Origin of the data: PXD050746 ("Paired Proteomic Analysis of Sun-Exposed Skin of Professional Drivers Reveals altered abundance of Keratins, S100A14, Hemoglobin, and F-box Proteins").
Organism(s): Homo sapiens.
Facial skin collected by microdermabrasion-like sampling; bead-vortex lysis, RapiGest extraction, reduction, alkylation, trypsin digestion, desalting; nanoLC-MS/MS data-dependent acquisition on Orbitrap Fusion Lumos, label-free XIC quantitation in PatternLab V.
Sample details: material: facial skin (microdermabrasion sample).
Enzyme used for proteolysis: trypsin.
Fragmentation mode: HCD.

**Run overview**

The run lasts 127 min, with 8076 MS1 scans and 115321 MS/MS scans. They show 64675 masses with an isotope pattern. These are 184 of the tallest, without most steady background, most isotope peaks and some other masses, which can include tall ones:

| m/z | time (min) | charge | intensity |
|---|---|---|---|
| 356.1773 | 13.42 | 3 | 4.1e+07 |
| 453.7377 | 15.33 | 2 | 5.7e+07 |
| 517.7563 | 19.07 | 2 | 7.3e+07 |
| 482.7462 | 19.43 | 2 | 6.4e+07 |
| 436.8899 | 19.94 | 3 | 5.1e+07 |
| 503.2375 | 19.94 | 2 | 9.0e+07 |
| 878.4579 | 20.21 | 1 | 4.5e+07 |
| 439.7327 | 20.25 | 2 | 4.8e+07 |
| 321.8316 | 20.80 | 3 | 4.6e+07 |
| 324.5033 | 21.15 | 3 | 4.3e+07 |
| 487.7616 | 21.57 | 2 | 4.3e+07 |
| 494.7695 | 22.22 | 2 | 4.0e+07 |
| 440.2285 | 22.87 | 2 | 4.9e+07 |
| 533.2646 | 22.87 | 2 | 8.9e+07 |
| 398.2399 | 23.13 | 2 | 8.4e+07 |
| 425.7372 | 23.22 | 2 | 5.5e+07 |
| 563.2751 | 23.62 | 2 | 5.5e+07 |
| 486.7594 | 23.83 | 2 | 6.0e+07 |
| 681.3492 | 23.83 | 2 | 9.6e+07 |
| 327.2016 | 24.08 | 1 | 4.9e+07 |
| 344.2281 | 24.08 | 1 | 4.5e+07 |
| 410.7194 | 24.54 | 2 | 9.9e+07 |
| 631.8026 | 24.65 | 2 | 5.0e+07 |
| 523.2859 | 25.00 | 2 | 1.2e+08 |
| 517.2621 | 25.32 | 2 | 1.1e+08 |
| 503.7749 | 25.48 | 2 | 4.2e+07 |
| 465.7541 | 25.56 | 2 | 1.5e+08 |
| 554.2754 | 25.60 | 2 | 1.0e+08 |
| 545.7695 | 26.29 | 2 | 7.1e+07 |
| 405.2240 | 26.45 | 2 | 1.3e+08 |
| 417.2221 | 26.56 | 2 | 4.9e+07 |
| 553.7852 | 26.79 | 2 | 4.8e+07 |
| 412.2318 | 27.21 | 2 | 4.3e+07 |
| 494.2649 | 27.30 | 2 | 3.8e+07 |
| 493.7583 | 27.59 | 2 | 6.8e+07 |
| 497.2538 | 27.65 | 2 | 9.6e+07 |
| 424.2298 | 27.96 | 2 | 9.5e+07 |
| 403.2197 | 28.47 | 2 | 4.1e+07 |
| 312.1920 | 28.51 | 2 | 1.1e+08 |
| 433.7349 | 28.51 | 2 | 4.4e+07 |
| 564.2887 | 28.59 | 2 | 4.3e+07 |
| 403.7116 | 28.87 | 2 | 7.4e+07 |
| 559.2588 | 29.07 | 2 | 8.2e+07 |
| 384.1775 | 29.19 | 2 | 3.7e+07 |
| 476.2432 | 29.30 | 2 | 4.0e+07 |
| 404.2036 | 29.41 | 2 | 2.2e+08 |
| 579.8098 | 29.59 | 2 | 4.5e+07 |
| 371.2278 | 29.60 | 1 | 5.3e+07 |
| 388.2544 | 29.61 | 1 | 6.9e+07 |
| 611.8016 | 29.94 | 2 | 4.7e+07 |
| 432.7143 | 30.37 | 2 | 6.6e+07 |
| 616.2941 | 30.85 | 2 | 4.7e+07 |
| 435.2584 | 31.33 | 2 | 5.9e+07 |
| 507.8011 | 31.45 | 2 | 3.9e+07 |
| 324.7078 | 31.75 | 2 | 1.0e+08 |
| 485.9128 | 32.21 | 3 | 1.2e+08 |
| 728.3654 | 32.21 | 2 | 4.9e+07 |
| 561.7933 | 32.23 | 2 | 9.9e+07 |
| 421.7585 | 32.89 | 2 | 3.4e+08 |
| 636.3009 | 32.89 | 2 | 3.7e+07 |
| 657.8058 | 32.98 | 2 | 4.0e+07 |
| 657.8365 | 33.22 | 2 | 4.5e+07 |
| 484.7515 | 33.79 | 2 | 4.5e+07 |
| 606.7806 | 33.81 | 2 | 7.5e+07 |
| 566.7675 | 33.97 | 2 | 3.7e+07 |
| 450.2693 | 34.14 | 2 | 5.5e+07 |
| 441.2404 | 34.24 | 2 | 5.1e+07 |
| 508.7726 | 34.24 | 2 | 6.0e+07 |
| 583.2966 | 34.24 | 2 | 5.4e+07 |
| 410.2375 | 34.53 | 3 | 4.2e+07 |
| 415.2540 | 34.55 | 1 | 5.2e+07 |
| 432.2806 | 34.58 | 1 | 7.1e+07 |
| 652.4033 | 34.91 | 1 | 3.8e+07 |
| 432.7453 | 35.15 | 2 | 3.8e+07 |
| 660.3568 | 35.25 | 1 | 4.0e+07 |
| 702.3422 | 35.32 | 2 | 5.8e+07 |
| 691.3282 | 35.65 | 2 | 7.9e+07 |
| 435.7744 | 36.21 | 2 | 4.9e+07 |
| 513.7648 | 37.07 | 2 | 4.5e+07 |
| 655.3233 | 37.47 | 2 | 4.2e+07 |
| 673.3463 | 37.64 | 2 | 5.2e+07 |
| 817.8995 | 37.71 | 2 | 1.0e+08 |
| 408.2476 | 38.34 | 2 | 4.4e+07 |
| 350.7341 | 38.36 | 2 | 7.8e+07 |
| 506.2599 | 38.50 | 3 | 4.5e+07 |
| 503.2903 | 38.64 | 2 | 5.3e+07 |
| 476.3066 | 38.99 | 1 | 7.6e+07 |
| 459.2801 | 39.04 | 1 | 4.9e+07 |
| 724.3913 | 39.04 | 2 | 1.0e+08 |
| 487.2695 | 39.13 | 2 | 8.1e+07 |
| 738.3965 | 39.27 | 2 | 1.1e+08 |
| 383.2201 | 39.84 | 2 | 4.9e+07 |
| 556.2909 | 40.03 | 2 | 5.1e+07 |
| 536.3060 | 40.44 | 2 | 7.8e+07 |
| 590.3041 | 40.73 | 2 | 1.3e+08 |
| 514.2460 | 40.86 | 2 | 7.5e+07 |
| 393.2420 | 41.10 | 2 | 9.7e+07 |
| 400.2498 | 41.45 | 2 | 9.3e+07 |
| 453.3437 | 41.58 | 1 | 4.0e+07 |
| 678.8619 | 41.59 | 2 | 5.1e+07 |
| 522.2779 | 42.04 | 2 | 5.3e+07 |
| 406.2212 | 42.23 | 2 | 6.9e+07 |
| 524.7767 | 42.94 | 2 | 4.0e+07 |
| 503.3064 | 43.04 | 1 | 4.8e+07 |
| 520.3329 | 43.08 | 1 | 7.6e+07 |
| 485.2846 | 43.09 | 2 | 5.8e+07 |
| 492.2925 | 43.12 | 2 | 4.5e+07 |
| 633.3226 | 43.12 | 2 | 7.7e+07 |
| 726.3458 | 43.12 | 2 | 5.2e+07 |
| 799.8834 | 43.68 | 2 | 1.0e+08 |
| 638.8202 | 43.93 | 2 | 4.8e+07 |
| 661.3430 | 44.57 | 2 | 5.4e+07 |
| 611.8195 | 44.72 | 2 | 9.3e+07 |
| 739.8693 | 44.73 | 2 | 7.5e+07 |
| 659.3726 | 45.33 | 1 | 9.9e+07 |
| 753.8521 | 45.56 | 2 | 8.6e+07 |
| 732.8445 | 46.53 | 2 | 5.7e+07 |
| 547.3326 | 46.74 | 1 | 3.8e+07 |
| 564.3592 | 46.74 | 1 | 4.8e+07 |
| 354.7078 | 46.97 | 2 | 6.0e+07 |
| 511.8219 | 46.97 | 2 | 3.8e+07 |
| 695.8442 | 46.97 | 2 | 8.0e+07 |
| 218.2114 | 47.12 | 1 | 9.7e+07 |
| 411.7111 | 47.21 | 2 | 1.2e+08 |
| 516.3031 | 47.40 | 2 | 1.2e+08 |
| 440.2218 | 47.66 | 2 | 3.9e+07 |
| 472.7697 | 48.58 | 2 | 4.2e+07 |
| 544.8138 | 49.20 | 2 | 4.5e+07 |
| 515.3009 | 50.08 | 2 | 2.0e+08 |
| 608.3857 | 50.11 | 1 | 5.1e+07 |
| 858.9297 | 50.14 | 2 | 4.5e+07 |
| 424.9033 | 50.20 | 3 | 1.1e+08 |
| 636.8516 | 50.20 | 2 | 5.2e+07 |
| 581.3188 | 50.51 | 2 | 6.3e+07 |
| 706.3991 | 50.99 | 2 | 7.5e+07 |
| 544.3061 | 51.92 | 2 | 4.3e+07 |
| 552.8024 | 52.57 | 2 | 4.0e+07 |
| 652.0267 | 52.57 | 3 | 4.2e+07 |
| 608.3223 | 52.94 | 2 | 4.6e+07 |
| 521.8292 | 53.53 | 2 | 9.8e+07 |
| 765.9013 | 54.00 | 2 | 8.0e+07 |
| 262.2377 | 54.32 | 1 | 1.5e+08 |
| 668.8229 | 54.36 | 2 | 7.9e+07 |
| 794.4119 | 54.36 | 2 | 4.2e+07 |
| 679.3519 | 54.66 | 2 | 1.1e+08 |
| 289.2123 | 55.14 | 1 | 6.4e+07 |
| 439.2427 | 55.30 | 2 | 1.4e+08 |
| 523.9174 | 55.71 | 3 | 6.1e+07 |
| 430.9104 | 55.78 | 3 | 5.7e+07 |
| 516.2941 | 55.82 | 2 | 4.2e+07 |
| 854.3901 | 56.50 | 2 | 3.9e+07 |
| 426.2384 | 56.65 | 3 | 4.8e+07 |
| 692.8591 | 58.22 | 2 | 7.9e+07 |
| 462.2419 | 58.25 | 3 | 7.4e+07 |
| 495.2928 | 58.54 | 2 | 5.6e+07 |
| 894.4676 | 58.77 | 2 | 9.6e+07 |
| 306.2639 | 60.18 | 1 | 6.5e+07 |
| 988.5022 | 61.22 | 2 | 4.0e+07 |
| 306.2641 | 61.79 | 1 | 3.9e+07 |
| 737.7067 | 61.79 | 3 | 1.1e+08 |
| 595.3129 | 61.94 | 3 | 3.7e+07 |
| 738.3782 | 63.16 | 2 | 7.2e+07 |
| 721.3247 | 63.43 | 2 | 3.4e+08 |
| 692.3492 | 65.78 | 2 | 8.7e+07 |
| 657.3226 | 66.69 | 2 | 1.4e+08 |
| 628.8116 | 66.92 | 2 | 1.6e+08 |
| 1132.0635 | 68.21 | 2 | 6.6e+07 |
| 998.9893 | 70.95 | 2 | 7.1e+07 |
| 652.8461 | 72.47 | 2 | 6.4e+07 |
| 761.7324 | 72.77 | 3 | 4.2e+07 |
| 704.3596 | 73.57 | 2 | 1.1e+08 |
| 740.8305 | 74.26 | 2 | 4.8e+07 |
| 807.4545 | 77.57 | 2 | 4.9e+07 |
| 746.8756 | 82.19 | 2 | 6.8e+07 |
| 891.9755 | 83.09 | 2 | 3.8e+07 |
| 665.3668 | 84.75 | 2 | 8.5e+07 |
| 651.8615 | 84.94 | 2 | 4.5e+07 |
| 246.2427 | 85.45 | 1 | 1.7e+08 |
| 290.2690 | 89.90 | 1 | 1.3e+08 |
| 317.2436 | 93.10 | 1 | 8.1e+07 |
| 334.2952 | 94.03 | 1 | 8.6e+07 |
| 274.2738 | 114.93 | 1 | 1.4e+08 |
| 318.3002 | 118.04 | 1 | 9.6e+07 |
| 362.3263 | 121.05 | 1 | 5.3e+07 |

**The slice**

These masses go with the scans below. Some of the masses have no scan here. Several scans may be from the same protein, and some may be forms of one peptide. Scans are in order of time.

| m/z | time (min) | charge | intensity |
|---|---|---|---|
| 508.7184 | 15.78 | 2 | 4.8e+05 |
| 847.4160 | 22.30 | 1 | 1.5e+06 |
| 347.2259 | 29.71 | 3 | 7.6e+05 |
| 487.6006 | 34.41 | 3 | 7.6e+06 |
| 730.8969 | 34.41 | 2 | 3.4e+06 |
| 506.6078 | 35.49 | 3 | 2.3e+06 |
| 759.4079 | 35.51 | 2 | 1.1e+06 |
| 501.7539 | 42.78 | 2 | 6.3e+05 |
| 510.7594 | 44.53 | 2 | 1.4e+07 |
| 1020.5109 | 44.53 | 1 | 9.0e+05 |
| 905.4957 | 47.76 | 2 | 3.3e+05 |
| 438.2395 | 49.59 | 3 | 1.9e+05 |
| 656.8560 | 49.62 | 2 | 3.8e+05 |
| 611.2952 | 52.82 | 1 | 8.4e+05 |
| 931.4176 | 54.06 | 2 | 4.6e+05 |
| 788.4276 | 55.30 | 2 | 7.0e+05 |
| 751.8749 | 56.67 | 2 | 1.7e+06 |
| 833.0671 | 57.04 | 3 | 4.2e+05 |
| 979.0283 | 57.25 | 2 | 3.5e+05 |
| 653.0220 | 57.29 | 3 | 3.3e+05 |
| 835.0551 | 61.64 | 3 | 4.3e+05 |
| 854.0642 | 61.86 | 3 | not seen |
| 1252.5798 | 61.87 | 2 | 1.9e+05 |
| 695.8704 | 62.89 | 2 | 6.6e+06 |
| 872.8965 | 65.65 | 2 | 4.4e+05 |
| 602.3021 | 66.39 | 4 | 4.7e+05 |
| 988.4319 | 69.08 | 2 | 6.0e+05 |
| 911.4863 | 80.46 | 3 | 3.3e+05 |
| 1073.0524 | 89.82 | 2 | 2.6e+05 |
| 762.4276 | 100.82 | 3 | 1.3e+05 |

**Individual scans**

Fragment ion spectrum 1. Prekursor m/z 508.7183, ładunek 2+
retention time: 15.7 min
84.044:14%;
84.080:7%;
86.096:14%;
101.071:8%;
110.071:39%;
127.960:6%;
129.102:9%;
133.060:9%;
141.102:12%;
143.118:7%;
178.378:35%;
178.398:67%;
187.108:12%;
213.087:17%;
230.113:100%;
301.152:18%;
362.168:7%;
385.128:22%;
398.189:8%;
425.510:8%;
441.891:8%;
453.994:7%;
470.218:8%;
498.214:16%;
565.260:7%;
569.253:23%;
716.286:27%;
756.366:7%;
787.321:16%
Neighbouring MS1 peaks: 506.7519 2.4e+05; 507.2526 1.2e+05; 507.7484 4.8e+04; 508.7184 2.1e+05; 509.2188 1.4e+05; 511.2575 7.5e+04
Peak annotations: {"y1": 133.060, "y2": 230.113, "y3": 301.152, "b3": 385.128, "b4": 498.214, "b5": 569.253, "b6": 716.286, "b7": 787.321, "y2-17": 213.087, "a4": 470.218, "immonium L/I": 86.096, "immonium H": 110.071}
Suggested sequence: SC[Carbamidomethyl]HLAM[Oxidation]APN (confident)
Protein: Lactotransferrin (LTF, P02788)

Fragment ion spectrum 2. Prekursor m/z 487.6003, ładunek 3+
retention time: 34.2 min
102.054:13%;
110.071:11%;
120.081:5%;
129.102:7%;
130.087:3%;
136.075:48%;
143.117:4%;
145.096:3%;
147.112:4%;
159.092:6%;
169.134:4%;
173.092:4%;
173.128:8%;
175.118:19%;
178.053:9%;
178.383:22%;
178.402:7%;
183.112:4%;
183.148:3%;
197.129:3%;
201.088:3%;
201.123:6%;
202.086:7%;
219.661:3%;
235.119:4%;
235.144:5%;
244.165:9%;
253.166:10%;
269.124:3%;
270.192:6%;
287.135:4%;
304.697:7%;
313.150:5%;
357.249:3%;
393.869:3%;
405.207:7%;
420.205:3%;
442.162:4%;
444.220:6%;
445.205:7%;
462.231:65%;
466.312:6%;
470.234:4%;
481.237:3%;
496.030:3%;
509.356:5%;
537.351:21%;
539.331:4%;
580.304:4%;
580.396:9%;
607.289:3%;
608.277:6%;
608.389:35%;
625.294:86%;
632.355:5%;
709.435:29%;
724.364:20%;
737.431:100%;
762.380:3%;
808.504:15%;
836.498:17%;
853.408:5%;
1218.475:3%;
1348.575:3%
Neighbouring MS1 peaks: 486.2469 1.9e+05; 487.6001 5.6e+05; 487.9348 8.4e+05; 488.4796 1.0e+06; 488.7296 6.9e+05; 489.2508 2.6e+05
Peak annotations: {"y1": 175.118, "y3": 405.207, "y4": 462.231, "y5": 625.294, "y5^2": 313.150, "y6": 724.364, "y7": 853.408, "b2": 270.192, "b4": 466.312, "b5": 537.351, "b6": 608.389, "b6^2": 304.697, "b7": 737.431, "b8": 836.498, "y2-17": 287.135, "y4-18": 444.220, "y4-17": 445.205, "y5-18": 607.289, "b2-17": 253.166, "a5": 509.356, "a6": 580.396, "a7": 709.435, "a8": 808.504, "int PV-28": 169.134, "int AE-28": 173.092, "int PV": 197.129, "int AE": 201.088, "immonium E": 102.054, "immonium Y": 136.075}
Suggested sequence: LRPVAAEVYGTER (confident)
Protein: Lactotransferrin (LTF, P02788)

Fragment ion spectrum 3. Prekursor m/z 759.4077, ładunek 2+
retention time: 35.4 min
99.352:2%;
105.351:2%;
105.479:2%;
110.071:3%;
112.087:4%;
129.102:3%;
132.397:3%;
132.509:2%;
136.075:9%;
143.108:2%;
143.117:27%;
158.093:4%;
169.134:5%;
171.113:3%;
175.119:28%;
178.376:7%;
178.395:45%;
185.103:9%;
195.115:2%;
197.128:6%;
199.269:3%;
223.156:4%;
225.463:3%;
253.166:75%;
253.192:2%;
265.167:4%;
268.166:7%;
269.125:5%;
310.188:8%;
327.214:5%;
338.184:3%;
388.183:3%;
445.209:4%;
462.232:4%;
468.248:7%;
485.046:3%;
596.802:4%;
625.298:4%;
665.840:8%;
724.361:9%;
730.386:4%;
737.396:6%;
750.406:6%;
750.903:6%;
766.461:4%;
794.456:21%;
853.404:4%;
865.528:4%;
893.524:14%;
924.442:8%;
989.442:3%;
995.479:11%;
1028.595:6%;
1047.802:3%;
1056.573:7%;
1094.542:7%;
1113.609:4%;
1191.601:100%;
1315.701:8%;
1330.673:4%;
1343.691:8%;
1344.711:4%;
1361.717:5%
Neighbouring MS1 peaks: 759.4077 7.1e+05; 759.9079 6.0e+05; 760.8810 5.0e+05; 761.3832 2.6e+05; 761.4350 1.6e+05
Relative to scan 2, this peptide measures about 57.02 Da heavier. The peaks in common include that scan's y1, y4, y5, y6 and y7. Moved by the same mass: scan 2's b2 to 327.214, b7 to 794.456, b8 to 893.524.
Peak annotations: {"y1": 175.119, "y4": 462.232, "y5": 625.298, "y6": 724.361, "y7": 853.404, "y8": 924.442, "y9": 995.479, "y10": 1094.542, "y11": 1191.601, "b1": 171.113, "b2": 327.214, "b7": 794.456, "b8": 893.524, "b9": 1056.573, "b10": 1113.609, "b12": 1343.691, "y1-17": 158.093, "y3-17": 388.183, "y4-17": 445.209, "y12-17": 1330.673, "y12-17^2": 665.840, "b2-17": 310.188, "a1": 143.117, "a7": 766.461, "a8": 865.528, "a9": 1028.595, "a12": 1315.701, "p-18^2": 750.406, "p-17^2": 750.903, "int PV-28": 169.134, "int PV": 197.128, "int PVA": 268.166, "int PVAAE": 468.248, "immonium R-17": 112.087, "immonium Y": 136.075}
Suggested sequence: [Carbamidomethyl]-LRPVAAEVYGTER (probable)
Protein: Lactotransferrin (LTF, P02788)

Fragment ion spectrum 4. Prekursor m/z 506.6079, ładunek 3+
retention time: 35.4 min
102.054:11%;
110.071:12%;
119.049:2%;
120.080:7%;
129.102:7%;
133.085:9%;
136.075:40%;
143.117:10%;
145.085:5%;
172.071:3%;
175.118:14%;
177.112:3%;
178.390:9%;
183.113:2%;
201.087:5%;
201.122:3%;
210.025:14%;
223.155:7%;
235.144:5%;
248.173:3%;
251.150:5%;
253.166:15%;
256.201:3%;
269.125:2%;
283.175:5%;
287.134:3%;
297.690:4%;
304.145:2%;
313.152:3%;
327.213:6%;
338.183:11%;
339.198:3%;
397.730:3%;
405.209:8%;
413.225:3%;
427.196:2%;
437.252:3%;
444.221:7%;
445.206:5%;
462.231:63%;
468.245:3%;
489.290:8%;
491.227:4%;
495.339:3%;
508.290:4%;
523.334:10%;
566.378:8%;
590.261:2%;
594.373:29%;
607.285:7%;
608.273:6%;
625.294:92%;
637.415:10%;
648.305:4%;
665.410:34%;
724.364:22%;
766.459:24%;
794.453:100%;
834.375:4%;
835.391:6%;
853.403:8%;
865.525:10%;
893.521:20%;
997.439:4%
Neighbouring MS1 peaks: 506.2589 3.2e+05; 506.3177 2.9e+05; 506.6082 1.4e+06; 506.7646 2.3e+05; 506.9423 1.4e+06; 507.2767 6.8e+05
Peak annotations: {"y1": 175.118, "y3": 405.209, "y4": 462.231, "y5": 625.294, "y5^2": 313.152, "y6": 724.364, "y7": 853.403, "b2": 327.213, "b4": 523.334, "b5": 594.373, "b5^2": 297.690, "b6": 665.410, "b7": 794.453, "b7^2": 397.730, "b8": 893.521, "y2-17": 287.134, "y4-18": 444.221, "y4-17": 445.206, "y5-18": 607.285, "y5-17": 608.273, "y5-18^2": 304.145, "y7-18": 835.391, "b4-18^2": 253.166, "a1": 143.117, "a4": 495.339, "a5": 566.378, "a6": 637.415, "a7": 766.459, "a8": 865.525, "int AE": 201.087, "int PVAAE": 468.245, "immonium E": 102.054, "immonium Y": 136.075}
Suggested sequence: [Carbamidomethyl]-LRPVAAEVYGTER (possible)
Protein: Lactotransferrin (LTF, P02788), if the peptide is right

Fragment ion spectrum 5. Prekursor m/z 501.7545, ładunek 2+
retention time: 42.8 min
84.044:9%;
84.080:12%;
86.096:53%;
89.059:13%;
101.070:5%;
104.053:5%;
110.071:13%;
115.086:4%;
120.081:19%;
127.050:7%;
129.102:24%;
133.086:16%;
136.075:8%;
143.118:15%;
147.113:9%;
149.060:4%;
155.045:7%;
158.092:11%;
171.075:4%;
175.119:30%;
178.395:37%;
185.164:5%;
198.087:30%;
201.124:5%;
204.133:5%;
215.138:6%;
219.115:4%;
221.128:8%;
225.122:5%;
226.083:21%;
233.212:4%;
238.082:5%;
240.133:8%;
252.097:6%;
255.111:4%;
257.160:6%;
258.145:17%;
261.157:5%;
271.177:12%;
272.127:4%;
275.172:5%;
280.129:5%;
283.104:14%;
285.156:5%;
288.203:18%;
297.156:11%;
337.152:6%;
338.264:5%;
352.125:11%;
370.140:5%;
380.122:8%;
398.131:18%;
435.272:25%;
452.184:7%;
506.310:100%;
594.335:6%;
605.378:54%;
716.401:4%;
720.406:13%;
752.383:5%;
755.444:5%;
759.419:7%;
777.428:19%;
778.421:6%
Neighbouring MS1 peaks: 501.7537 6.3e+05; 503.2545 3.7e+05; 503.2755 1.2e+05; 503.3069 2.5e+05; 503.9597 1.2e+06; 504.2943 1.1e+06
Peak annotations: {"y1": 175.119, "y2": 288.203, "y3": 435.272, "y4": 506.310, "y5": 605.378, "y6": 720.406, "y7": 777.428, "b2": 155.045, "b3": 226.083, "b4": 283.104, "b5": 398.131, "y1-17": 158.092, "y2-17": 271.177, "y7-18": 759.419, "b5-18": 380.122, "a2": 127.050, "a3": 198.087, "a4": 255.111, "int AF": 219.115, "immonium L/I": 86.096, "immonium F": 120.081}
Suggested sequence: D[Dehydrated]GAGDVAFIR (probable)
Protein: Lactotransferrin (LTF, P02788)

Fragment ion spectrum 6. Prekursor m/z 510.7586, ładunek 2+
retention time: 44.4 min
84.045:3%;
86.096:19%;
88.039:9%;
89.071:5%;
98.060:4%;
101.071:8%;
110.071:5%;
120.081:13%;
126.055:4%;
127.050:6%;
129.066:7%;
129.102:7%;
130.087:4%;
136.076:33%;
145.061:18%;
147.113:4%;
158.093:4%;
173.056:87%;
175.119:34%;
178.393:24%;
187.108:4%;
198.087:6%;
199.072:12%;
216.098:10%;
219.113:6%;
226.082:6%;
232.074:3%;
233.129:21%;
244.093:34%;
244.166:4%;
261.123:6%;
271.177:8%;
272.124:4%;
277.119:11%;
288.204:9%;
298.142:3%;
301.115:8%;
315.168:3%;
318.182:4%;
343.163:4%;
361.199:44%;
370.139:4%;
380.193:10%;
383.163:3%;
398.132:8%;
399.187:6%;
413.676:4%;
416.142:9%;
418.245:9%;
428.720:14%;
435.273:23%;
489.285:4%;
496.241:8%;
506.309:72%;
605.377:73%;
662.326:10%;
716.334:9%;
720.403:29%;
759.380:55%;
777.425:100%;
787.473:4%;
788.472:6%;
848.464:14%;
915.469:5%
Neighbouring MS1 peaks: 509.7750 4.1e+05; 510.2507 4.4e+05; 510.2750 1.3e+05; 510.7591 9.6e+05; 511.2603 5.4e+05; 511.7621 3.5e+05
Relative to scan 5, the neutral mass is about 18.01 Da heavier. Shared peaks include that scan's y1, y2, y3, y4, y5, y6 and y7. Moved by the same mass: scan 5's b2 to 173.056, b3 to 244.093, b4 to 301.115, b5 to 416.142.
Peak annotations: {"y1": 175.119, "y2": 288.204, "y3": 435.273, "y4": 506.309, "y5": 605.377, "y6": 720.403, "y7": 777.425, "y8": 848.464, "b2": 173.056, "b3": 244.093, "b4": 301.115, "b5": 416.142, "y1-17": 158.093, "y2-17": 271.177, "y3-17": 418.245, "y4-17": 489.285, "b3-18": 226.082, "b5-18": 398.132, "a1": 88.039, "a2": 145.061, "a3": 216.098, "int GA-28": 101.071, "int GA": 129.066, "int AF": 219.113, "int GDV": 272.124, "int VAF": 318.182, "int AGDV": 343.163, "immonium L/I": 86.096, "immonium F": 120.081}
Suggested sequence: DGAGDVAFIR (confident)
Protein: Lactotransferrin (LTF, P02788)

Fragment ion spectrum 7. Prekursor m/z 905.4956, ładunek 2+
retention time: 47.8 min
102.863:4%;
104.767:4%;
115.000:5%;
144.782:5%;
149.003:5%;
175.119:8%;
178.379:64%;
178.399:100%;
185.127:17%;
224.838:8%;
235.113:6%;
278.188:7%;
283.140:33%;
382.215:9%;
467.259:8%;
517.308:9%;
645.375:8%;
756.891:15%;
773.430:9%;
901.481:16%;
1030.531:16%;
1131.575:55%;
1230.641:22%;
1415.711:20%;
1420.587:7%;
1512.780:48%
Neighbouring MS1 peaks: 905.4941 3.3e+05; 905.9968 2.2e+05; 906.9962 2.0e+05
Peak annotations: {"y1": 175.119, "y4": 517.308, "y5": 645.375, "y6": 773.430, "y7": 901.481, "y8": 1030.531, "y9": 1131.575, "y10": 1230.641, "y12": 1415.711, "y13": 1512.780, "y13^2": 756.891, "b2": 185.127, "int PGQ": 283.140}
Suggested sequence: IAIPGQVTEQQQLQTR (confident)
Protein: Sialidase-2 (NEU2, Q9Y3R4)

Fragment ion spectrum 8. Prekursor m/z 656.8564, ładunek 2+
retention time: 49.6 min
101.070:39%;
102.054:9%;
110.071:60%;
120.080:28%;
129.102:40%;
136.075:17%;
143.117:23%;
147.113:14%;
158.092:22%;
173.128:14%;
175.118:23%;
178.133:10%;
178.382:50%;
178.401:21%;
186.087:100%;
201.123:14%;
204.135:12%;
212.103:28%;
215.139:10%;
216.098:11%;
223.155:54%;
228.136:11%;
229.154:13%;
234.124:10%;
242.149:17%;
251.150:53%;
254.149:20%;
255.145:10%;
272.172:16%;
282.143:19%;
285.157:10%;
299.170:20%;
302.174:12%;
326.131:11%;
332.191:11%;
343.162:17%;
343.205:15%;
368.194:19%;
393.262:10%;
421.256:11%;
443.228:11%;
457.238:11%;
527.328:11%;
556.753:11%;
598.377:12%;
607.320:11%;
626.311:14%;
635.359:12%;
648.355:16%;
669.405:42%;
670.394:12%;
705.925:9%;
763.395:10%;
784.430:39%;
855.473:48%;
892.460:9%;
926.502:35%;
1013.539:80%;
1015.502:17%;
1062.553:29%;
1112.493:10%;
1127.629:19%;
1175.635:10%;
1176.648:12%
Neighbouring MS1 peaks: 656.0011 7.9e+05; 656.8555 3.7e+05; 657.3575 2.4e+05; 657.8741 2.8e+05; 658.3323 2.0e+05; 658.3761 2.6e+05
Peak annotations: {"y1": 147.113, "y2": 204.135, "y3": 332.191, "y5": 607.320, "y8": 892.460, "y10": 1062.553, "y11": 1175.635, "b2": 251.150, "b4": 421.256, "b6": 635.359, "y1-18": 129.102, "y4-17": 443.228, "a2": 223.155, "a4": 393.262, "immonium Q": 101.070, "immonium H": 110.071, "immonium F": 120.080, "y11 isotope": 1176.648}
Suggested sequence: HLGIVDAFQQGK (confident)
Protein: Serpin B9 (SERPINB9, P50453)

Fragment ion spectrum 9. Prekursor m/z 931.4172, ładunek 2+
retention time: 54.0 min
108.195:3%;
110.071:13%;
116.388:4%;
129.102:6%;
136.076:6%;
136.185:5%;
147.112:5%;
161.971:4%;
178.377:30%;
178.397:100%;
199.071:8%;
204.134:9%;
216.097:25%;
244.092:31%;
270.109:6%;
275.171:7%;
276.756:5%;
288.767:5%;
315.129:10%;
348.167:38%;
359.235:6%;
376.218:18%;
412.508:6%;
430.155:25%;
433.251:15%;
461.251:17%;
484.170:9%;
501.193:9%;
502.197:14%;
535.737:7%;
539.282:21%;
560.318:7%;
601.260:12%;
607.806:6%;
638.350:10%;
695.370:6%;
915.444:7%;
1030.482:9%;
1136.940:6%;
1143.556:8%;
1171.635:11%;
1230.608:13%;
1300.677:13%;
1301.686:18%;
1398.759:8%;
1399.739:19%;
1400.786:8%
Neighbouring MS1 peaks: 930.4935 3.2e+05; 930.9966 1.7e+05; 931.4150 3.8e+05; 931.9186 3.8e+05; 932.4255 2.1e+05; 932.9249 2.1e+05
Peak annotations: {"y1": 147.112, "y2": 204.134, "y3": 275.171, "y4": 376.218, "y5": 539.282, "y6": 638.350, "y10": 1030.482, "y11": 1143.556, "y12": 1230.608, "b2": 244.092, "b3": 315.129, "b4": 430.155, "b5": 501.193, "y1-18": 129.102, "a2": 216.097, "immonium Y": 136.076}
Suggested sequence: [Carbamidomethyl]-GEADAMSLDGGYVYTAGK (possible); alternatively GE[Carbamidomethyl]ADAMSLDGGYVYTAGK (unlikely)
Protein: Lactotransferrin (LTF, P02788), if the peptide is right

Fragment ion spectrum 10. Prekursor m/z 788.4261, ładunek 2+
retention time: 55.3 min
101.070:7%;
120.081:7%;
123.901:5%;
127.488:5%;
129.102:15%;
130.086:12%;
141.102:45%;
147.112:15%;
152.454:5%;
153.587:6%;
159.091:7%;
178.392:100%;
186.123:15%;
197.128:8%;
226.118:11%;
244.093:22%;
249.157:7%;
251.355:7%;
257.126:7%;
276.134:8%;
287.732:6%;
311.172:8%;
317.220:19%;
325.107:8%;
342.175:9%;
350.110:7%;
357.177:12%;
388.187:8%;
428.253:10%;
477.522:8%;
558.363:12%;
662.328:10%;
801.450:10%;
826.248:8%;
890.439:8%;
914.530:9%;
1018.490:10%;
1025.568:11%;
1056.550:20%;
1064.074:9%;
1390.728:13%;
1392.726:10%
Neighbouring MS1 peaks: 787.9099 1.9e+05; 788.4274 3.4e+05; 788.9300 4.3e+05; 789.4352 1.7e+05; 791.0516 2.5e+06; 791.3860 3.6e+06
Peak annotations: {"y1": 147.112, "y3": 317.220, "y5": 558.363, "y7": 801.450, "y8": 914.530, "y13": 1390.728, "b1": 186.123, "b6": 662.328, "b9": 1018.490, "y1-18": 129.102, "y1-17": 130.086, "y4-17": 428.253, "y9-17": 1025.568, "b2-17": 226.118, "int LNE": 357.177, "immonium Q": 101.070, "immonium F": 120.081}
Suggested sequence: [Carbamidomethyl]-KGGSFQLNELQGLK (unlikely)
Protein: Lactotransferrin (LTF, P02788), if the peptide is right

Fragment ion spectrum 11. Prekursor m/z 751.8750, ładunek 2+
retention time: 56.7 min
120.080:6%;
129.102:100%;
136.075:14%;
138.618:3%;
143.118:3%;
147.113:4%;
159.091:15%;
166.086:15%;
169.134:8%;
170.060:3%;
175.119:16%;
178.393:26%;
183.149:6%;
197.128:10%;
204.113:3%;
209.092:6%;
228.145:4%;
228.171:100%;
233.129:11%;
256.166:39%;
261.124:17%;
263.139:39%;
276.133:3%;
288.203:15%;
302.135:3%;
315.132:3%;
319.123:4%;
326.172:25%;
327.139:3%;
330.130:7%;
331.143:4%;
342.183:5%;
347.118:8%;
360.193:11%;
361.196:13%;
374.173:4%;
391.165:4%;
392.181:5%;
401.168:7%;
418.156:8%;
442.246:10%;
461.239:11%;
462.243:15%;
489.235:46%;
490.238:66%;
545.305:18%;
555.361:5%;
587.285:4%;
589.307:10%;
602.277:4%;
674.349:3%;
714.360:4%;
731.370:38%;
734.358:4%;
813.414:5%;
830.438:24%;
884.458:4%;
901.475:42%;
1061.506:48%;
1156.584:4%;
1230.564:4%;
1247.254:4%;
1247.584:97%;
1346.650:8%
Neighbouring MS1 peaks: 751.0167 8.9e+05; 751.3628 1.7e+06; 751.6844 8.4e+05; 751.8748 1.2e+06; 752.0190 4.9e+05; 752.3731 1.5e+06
Peak annotations: {"y1": 175.119, "y2": 288.203, "y4": 545.305, "y5": 674.349, "y6": 731.370, "y7": 830.438, "y8": 901.475, "y9": 1061.506, "y10": 1247.584, "y11": 1346.650, "b2": 256.166, "b3": 442.246, "b4": 602.277, "y7-17": 813.414, "y10-17": 1230.564, "a1": 129.102, "a2": 228.171, "int GEQ": 315.132, "int WC[Carbamidomethyl]-28": 319.123, "int C[Carbamidomethyl]AV": 331.143, "int WC[Carbamidomethyl]": 347.118, "int WC[Carbamidomethyl]A": 418.156, "immonium W": 159.091}
Suggested sequence: [Carbamidomethyl]-VVWC[Carbamidomethyl]AVGEQELR (likely)
Protein: Lactotransferrin (LTF, P02788), if the peptide is right

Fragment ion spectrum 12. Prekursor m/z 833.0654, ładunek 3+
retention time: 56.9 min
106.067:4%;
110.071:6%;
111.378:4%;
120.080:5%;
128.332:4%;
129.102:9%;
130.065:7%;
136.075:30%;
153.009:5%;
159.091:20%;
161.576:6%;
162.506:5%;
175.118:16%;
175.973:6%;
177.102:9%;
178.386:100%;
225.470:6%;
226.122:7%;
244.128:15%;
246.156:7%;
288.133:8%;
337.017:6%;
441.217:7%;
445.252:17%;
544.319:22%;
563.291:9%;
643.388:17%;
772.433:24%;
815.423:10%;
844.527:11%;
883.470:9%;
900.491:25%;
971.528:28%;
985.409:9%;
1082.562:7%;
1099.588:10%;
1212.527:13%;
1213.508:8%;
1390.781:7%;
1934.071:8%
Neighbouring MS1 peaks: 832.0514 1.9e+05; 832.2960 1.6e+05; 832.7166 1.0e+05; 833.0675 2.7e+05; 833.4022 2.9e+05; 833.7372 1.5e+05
Peak annotations: {"y1": 175.118, "y2": 246.156, "y4": 445.252, "y5": 544.319, "y6": 643.388, "y7": 772.433, "y8": 900.491, "y9": 971.528, "y10": 1099.588, "b9": 985.409, "b11": 1212.527, "y8-17": 883.470, "y10-17": 1082.562, "int PTHQV": 563.291, "immonium H": 110.071, "immonium Y": 136.075, "immonium W": 159.091}
Suggested sequence: GDYDAPTHQVQWQAQEVVAQAR (confident)
Protein: Sialidase-2 (NEU2, Q9Y3R4)

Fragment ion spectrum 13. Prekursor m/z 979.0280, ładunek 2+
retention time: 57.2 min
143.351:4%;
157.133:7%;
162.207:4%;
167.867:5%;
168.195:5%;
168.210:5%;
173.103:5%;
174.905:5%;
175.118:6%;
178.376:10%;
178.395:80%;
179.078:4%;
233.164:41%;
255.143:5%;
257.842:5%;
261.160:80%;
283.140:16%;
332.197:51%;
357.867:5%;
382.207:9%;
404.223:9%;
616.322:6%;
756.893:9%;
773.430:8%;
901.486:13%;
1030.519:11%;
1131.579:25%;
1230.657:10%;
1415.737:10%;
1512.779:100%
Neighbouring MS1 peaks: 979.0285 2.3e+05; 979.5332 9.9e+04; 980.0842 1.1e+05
Relative to scan 7, the neutral mass is about 147.06 Da heavier. The peaks in common include that scan's y6, y7, y8, y9, y10, y12, y13 and y13^2. Shifted by that mass: scan 7's b2 to 332.197 (b3 here).
Peak annotations: {"y1": 175.118, "y3": 404.223, "y6": 773.430, "y7": 901.486, "y8": 1030.519, "y9": 1131.579, "y10": 1230.657, "y12": 1415.737, "y13": 1512.779, "y13^2": 756.893, "b2": 261.160, "b3": 332.197, "a2": 233.164, "int PGQ": 283.140, "int PGQV": 382.207}
Suggested sequence: FIAIPGQVTEQQQLQTR (confident)
Protein: Sialidase-2 (NEU2, Q9Y3R4)

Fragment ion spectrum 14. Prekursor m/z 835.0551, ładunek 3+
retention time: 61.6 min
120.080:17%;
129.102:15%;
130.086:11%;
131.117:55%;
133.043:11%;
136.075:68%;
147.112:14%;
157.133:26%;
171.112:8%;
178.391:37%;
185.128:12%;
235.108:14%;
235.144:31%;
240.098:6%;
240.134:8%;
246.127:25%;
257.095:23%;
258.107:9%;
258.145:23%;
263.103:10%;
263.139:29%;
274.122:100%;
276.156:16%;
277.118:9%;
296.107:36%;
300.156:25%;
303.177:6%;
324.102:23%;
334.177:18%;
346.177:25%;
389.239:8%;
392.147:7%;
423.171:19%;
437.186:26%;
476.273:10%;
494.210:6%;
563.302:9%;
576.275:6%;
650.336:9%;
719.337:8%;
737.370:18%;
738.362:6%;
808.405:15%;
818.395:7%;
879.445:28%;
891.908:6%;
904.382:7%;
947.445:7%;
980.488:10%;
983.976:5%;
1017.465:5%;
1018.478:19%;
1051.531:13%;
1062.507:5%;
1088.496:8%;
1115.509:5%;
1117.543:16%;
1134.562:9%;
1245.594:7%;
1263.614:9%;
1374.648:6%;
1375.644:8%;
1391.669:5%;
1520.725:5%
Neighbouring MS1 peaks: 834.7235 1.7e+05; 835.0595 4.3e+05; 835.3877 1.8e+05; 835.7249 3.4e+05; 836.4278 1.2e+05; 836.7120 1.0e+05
Peak annotations: {"y2": 303.177, "y6": 719.337, "y7": 818.395, "y8": 947.445, "y9": 1018.478, "y10": 1117.543, "y11": 1245.594, "immonium F": 120.080, "immonium C(cam)": 133.043}
Suggested sequence: GHFVAQDTLEC[Carbamidomethyl]QVAEVETGEQR (probable)
Protein: Sialidase-2 (NEU2, Q9Y3R4)

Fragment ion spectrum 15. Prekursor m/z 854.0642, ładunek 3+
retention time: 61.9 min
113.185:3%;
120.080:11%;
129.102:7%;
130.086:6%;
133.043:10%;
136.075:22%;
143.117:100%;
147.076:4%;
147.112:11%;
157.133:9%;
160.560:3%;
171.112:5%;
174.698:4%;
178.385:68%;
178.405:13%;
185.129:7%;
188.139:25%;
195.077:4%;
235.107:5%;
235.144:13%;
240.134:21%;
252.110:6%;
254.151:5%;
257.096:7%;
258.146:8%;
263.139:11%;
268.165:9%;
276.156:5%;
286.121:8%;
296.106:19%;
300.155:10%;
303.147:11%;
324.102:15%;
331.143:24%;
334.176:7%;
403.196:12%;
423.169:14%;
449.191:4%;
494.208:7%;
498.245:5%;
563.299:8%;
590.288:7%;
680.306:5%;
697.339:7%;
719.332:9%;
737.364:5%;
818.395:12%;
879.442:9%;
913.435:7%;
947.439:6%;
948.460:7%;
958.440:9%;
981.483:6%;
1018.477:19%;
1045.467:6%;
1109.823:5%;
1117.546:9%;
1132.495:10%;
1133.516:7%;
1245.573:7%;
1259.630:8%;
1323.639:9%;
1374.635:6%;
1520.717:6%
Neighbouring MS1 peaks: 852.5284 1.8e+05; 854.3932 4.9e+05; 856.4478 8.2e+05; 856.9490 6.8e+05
Peak annotations: {"y5": 590.288, "y6": 719.332, "y7": 818.395, "y8": 947.439, "y9": 1018.477, "y10": 1117.546, "b2": 252.110, "b4": 498.245, "b6": 697.339, "immonium F": 120.080, "immonium C(cam)": 133.043}
Suggested sequence: [Carbamidomethyl]-GHFVAQDTLEC[Carbamidomethyl]QVAEVETGEQR (unlikely); alternatively GH[Carbamidomethyl]FVAQDTLEC[Carbamidomethyl]QVAEVETGEQR (unlikely)
Protein: Sialidase-2 (NEU2, Q9Y3R4), if the peptide is right

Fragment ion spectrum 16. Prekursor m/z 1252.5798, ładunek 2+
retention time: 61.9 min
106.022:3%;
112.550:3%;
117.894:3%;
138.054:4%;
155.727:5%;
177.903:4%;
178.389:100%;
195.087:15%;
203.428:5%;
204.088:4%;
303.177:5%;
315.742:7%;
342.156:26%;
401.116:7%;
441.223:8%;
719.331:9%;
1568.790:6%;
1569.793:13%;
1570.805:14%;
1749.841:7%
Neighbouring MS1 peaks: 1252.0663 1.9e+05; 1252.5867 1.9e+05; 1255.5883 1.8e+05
Peak annotations: {"y2": 303.177, "y6": 719.331, "b2": 195.087, "b3": 342.156, "b4": 441.223}
Suggested sequence: GHFVAQDTLEC[Carbamidomethyl]QVAEVETGEQR selected as M+1 (possible)
Protein: Sialidase-2 (NEU2, Q9Y3R4), if the peptide is right

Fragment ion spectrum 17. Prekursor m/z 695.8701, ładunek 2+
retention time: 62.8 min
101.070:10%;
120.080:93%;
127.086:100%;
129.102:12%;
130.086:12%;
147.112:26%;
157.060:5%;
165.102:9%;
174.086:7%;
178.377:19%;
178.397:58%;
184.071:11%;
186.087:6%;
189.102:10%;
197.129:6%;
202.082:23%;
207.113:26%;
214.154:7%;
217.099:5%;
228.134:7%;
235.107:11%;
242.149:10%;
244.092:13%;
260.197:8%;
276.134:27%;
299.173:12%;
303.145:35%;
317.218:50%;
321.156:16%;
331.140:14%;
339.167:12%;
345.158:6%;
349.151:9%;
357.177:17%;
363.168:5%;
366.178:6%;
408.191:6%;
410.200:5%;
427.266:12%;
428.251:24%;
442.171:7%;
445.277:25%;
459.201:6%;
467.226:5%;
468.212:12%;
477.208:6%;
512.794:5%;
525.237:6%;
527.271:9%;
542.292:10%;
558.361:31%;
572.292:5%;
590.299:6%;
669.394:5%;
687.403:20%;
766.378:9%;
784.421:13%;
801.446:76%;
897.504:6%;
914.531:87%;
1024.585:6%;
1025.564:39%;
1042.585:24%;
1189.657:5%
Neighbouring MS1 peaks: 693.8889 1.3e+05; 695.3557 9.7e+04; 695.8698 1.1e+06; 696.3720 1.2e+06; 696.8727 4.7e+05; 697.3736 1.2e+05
Peak annotations: {"y1": 147.112, "y2": 260.197, "y3": 317.218, "y4": 445.277, "y5": 558.361, "y6": 687.403, "y7": 801.446, "y8": 914.531, "y9": 1042.585, "y10": 1189.657, "b3": 202.082, "b4": 349.151, "b5": 477.208, "b6": 590.299, "y1-18": 129.102, "y1-17": 130.086, "y4-18": 427.266, "y4-17": 428.251, "y6-18": 669.394, "y7-17": 784.421, "y8-17": 897.504, "y9-18": 1024.585, "y9-17": 1025.564, "y9-18^2": 512.794, "b3-18": 184.071, "b4-18": 331.140, "b5-18": 459.201, "a3": 174.086, "a4": 321.156, "int QG": 186.087, "int SF-28": 207.113, "int QL-28": 214.154, "int SF-18": 217.099, "int LN": 228.134, "int SF": 235.107, "int QL": 242.149, "int NE": 244.092, "int FQ": 276.134, "int LQG": 299.173, "int LNE-18": 339.167, "int SFQ-18": 345.158, "int LNE": 357.177, "int SFQ": 363.168, "immonium Q": 101.070, "immonium F": 120.080}
Suggested sequence: GGSFQLNELQGLK (confident)
Protein: Lactotransferrin (LTF, P02788)

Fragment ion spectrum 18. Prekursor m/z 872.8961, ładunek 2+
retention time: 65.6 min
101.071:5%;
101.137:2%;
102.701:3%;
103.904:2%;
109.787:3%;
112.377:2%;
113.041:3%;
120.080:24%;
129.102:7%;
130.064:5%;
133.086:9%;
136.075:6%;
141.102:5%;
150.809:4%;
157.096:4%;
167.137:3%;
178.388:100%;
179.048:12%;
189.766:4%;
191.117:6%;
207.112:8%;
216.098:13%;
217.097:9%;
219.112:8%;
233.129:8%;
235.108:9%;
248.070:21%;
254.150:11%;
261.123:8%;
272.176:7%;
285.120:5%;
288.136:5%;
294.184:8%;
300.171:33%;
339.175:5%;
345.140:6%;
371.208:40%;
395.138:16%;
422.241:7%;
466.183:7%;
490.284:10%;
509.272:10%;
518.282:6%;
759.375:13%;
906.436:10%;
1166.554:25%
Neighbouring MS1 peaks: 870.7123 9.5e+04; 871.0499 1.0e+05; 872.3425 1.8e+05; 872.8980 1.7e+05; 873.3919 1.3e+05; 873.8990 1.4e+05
Peak annotations: {"y2": 294.184, "y4": 422.241, "y5": 509.272, "y7": 759.375, "y8": 906.436, "y10": 1166.554, "b2": 235.108, "y1-18": 129.102, "b2-18": 217.097, "a2": 207.112, "int SGA": 216.098, "int SQE": 345.140, "immonium Q": 101.071, "immonium F": 120.080, "immonium Y": 136.075}
Suggested sequence: FSSQEPYFSYSGAFK (confident)
Protein: Lactotransferrin (LTF, P02788)

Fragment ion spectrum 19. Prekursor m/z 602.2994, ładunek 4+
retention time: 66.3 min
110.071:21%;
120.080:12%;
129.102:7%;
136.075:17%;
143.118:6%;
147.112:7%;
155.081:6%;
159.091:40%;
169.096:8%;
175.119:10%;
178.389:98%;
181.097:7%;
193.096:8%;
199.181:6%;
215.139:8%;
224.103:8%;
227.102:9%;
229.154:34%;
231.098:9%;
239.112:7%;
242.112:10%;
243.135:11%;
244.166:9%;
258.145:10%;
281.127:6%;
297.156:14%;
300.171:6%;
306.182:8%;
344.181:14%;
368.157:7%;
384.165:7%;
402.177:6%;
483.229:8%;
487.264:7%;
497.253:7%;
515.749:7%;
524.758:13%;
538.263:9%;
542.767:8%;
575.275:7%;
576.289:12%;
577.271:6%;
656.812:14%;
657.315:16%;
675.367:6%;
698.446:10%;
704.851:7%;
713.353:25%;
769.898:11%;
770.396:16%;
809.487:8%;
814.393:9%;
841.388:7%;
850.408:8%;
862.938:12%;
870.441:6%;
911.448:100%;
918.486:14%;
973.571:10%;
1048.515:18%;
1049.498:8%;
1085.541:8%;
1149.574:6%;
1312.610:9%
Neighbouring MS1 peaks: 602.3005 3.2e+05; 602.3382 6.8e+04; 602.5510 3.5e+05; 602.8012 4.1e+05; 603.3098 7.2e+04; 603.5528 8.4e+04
Peak annotations: {"y1": 175.119, "y4": 576.289, "y5": 713.353, "y6": 814.393, "y7": 911.448, "y8": 1048.515, "y8^2": 524.758, "y9": 1149.574, "y9^2": 575.275, "y10": 1312.610, "y10^2": 656.812, "y12^2": 769.898, "y13^2": 862.938, "b3": 242.112, "b6": 483.229, "y8-18^2": 515.749, "y11-17^2": 704.851, "b3-18": 224.103, "b4-18": 281.127, "b5-18": 368.157, "int GP": 155.081, "int PA": 169.096, "int TH": 239.112, "int PAQ": 297.156, "int WL": 300.171, "int YTH-18": 384.165, "int YTH": 402.177, "int PGSPAQ": 538.263, "immonium H": 110.071, "immonium Y": 136.075, "immonium W": 159.091, "y10^2 isotope": 657.315, "y12^2 isotope": 770.396}
Suggested sequence: SGPGSPAQWLLYTHPTHSWQR (confident)
Protein: Sialidase-2 (NEU2, Q9Y3R4)

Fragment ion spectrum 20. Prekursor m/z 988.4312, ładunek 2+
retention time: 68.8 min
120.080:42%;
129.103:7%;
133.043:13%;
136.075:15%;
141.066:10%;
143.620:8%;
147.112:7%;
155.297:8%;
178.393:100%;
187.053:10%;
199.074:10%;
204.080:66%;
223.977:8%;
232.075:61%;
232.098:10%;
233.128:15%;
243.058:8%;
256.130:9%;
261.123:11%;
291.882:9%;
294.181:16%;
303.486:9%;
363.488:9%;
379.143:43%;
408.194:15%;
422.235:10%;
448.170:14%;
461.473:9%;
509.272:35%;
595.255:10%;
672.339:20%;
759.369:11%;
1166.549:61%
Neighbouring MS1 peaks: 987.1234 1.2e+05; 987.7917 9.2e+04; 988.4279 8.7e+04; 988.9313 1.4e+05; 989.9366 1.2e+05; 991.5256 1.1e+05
Relative to scan 18, the neutral mass is about 231.07 Da heavier. Shared peaks include scan 18's y2, y4, y5, y7 and y10.
Peak annotations: {"y1": 147.112, "y2": 294.181, "y4": 422.235, "y5": 509.272, "y6": 672.339, "y7": 759.369, "y10": 1166.549, "b2": 232.075, "b3": 379.143, "y1-18": 129.103, "b4-18": 448.170, "a1": 133.043, "a2": 204.080, "int PY-28": 233.128, "int PY": 261.123, "int PYF": 408.194, "immonium F": 120.080, "immonium Y": 136.075}
Suggested sequence: C[Carbamidomethyl]AFSSQEPYFSYSGAFK (confident)
Protein: Lactotransferrin (LTF, P02788)

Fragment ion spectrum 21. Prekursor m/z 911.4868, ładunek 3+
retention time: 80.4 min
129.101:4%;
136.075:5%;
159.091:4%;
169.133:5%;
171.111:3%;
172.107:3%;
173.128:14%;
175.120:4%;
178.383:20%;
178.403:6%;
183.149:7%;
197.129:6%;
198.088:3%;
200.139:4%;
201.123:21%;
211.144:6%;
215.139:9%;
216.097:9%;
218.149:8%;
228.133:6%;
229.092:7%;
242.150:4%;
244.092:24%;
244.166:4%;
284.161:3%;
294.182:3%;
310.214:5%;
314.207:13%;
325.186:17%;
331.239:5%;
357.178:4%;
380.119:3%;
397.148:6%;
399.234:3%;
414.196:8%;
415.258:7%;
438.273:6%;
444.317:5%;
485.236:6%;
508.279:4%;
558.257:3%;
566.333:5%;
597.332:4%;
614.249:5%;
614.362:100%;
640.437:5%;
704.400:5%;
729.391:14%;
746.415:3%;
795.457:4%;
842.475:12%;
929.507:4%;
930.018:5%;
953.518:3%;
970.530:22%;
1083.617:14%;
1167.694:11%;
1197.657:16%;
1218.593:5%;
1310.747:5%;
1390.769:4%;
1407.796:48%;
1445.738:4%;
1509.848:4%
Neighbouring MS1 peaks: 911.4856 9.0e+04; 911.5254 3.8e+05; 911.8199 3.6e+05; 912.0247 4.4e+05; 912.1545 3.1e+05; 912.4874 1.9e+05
Peak annotations: {"y2": 218.149, "y4": 444.317, "y6": 640.437, "y17^2": 929.507, "b2": 244.092, "b3": 357.178, "b4": 414.196, "b5": 485.236, "y1-18": 129.101, "y2-18": 200.139, "y2-17": 201.123, "y3-17": 314.207, "a2": 216.097, "int LGA": 242.150, "int PVL": 310.214, "int LNP": 325.186, "immonium Y": 136.075, "immonium W": 159.091}
Suggested sequence: [Carbamidomethyl]-ADLGAYLNPRPPAPEAWSEPVLLAK (unlikely)
Protein: Sialidase-2 (NEU2, Q9Y3R4), if the peptide is right

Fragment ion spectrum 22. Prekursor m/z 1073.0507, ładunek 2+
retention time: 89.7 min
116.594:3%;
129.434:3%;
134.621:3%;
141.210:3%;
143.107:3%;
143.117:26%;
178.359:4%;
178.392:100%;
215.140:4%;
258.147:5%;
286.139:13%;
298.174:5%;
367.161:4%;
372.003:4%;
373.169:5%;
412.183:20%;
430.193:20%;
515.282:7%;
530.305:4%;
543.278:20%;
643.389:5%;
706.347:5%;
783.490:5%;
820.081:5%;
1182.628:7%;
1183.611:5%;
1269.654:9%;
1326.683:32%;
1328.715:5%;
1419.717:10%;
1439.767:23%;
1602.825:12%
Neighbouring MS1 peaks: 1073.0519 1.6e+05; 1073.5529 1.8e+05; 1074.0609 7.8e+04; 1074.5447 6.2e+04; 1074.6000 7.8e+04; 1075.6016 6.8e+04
Peak annotations: {"y4": 530.305, "y5": 643.389, "y10": 1182.628, "y11": 1269.654, "y12": 1326.683, "y13": 1439.767, "y14": 1602.825, "b2": 286.139, "b3": 373.169, "b4": 430.193, "b5": 543.278, "b6": 706.347, "b4-18": 412.183, "a1": 143.117, "a2": 258.147, "a5": 515.282}
Suggested sequence: [Carbamidomethyl]-IDSGLYLGSGYFTAIQNLR (likely)
Protein: Lactotransferrin (LTF, P02788), if the peptide is right

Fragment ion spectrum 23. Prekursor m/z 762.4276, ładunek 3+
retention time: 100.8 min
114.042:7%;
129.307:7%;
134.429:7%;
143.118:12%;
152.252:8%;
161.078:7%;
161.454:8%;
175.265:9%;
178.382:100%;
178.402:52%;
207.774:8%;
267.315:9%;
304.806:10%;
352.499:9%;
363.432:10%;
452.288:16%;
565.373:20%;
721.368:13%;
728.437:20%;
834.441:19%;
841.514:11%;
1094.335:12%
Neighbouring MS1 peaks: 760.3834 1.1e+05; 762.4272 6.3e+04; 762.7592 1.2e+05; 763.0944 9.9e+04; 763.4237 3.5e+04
Peak annotations: {"y6": 721.368, "y7": 834.441, "b4": 452.288, "b5": 565.373, "b6": 728.437, "b7": 841.514, "a1": 143.118}
Suggested sequence: [Carbamidomethyl]-IPALLYLPGQQSLLAFAEQR (possible)
Protein: Sialidase-2 (NEU2, Q9Y3R4), if the peptide is right

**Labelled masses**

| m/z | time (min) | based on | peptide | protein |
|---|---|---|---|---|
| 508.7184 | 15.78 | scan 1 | SC[Carbamidomethyl]HLAM[Oxidation]APN | LTF |
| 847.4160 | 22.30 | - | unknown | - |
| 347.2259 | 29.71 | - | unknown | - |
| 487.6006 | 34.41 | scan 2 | LRPVAAEVYGTER | LTF |
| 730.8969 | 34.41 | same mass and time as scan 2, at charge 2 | LRPVAAEVYGTER | LTF |
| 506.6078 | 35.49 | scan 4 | [Carbamidomethyl]-LRPVAAEVYGTER (only a guess) | LTF, if the peptide is right |
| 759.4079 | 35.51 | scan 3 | [Carbamidomethyl]-LRPVAAEVYGTER | LTF |
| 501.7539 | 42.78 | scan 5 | D[Dehydrated]GAGDVAFIR | LTF |
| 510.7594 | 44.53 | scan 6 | DGAGDVAFIR | LTF |
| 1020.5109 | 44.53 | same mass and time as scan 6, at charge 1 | DGAGDVAFIR | LTF |
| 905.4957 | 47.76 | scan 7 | IAIPGQVTEQQQLQTR | NEU2 |
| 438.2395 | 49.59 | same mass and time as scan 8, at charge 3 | HLGIVDAFQQGK | SERPINB9 |
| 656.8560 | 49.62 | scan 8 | HLGIVDAFQQGK | SERPINB9 |
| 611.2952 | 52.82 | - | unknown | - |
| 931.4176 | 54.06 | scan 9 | [Carbamidomethyl]-GEADAMSLDGGYVYTAGK (uncertain) | LTF, if the peptide is right |
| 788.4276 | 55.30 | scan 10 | [Carbamidomethyl]-KGGSFQLNELQGLK (only a guess) | LTF, if the peptide is right |
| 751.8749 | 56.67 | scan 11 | [Carbamidomethyl]-VVWC[Carbamidomethyl]AVGEQELR (uncertain) | LTF, if the peptide is right |
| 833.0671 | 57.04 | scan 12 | GDYDAPTHQVQWQAQEVVAQAR | NEU2 |
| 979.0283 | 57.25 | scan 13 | FIAIPGQVTEQQQLQTR | NEU2 |
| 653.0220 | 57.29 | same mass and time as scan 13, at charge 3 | FIAIPGQVTEQQQLQTR | NEU2 |
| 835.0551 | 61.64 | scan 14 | GHFVAQDTLEC[Carbamidomethyl]QVAEVETGEQR | NEU2 |
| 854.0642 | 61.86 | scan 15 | [Carbamidomethyl]-GHFVAQDTLEC[Carbamidomethyl]QVAEVETGEQR (only a guess) | NEU2, if the peptide is right |
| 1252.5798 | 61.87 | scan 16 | GHFVAQDTLEC[Carbamidomethyl]QVAEVETGEQR selected as M+1 (uncertain) | NEU2, if the peptide is right |
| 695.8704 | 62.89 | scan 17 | GGSFQLNELQGLK | LTF |
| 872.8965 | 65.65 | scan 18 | FSSQEPYFSYSGAFK | LTF |
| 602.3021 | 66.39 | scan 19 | SGPGSPAQWLLYTHPTHSWQR | NEU2 |
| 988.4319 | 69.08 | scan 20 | C[Carbamidomethyl]AFSSQEPYFSYSGAFK | LTF |
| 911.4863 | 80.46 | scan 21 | [Carbamidomethyl]-ADLGAYLNPRPPAPEAWSEPVLLAK (only a guess) | NEU2, if the peptide is right |
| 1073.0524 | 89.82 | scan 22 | [Carbamidomethyl]-IDSGLYLGSGYFTAIQNLR (uncertain) | LTF, if the peptide is right |
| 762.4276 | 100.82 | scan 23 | [Carbamidomethyl]-IPALLYLPGQQSLLAFAEQR (only a guess) | NEU2, if the peptide is right |

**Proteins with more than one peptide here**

- Scans 1, 2, 3, 5, 6, 17, 18 and 20: 6 peptides of Lactotransferrin (LTF, P02788). These scans cover residues 93-105, 120-132, 200-216, 220-229 and 607-615 of its 710 residues. Scans 4, 9, 10, 11 and 22 may belong here too.
- Scans 7, 12, 13, 14 and 19: 5 peptides of Sialidase-2 (NEU2, Q9Y3R4). These scans cover residues 57-78, 102-118, 209-230 and 284-304 of its 380 residues. Scans 15, 16, 21 and 23 may belong here too.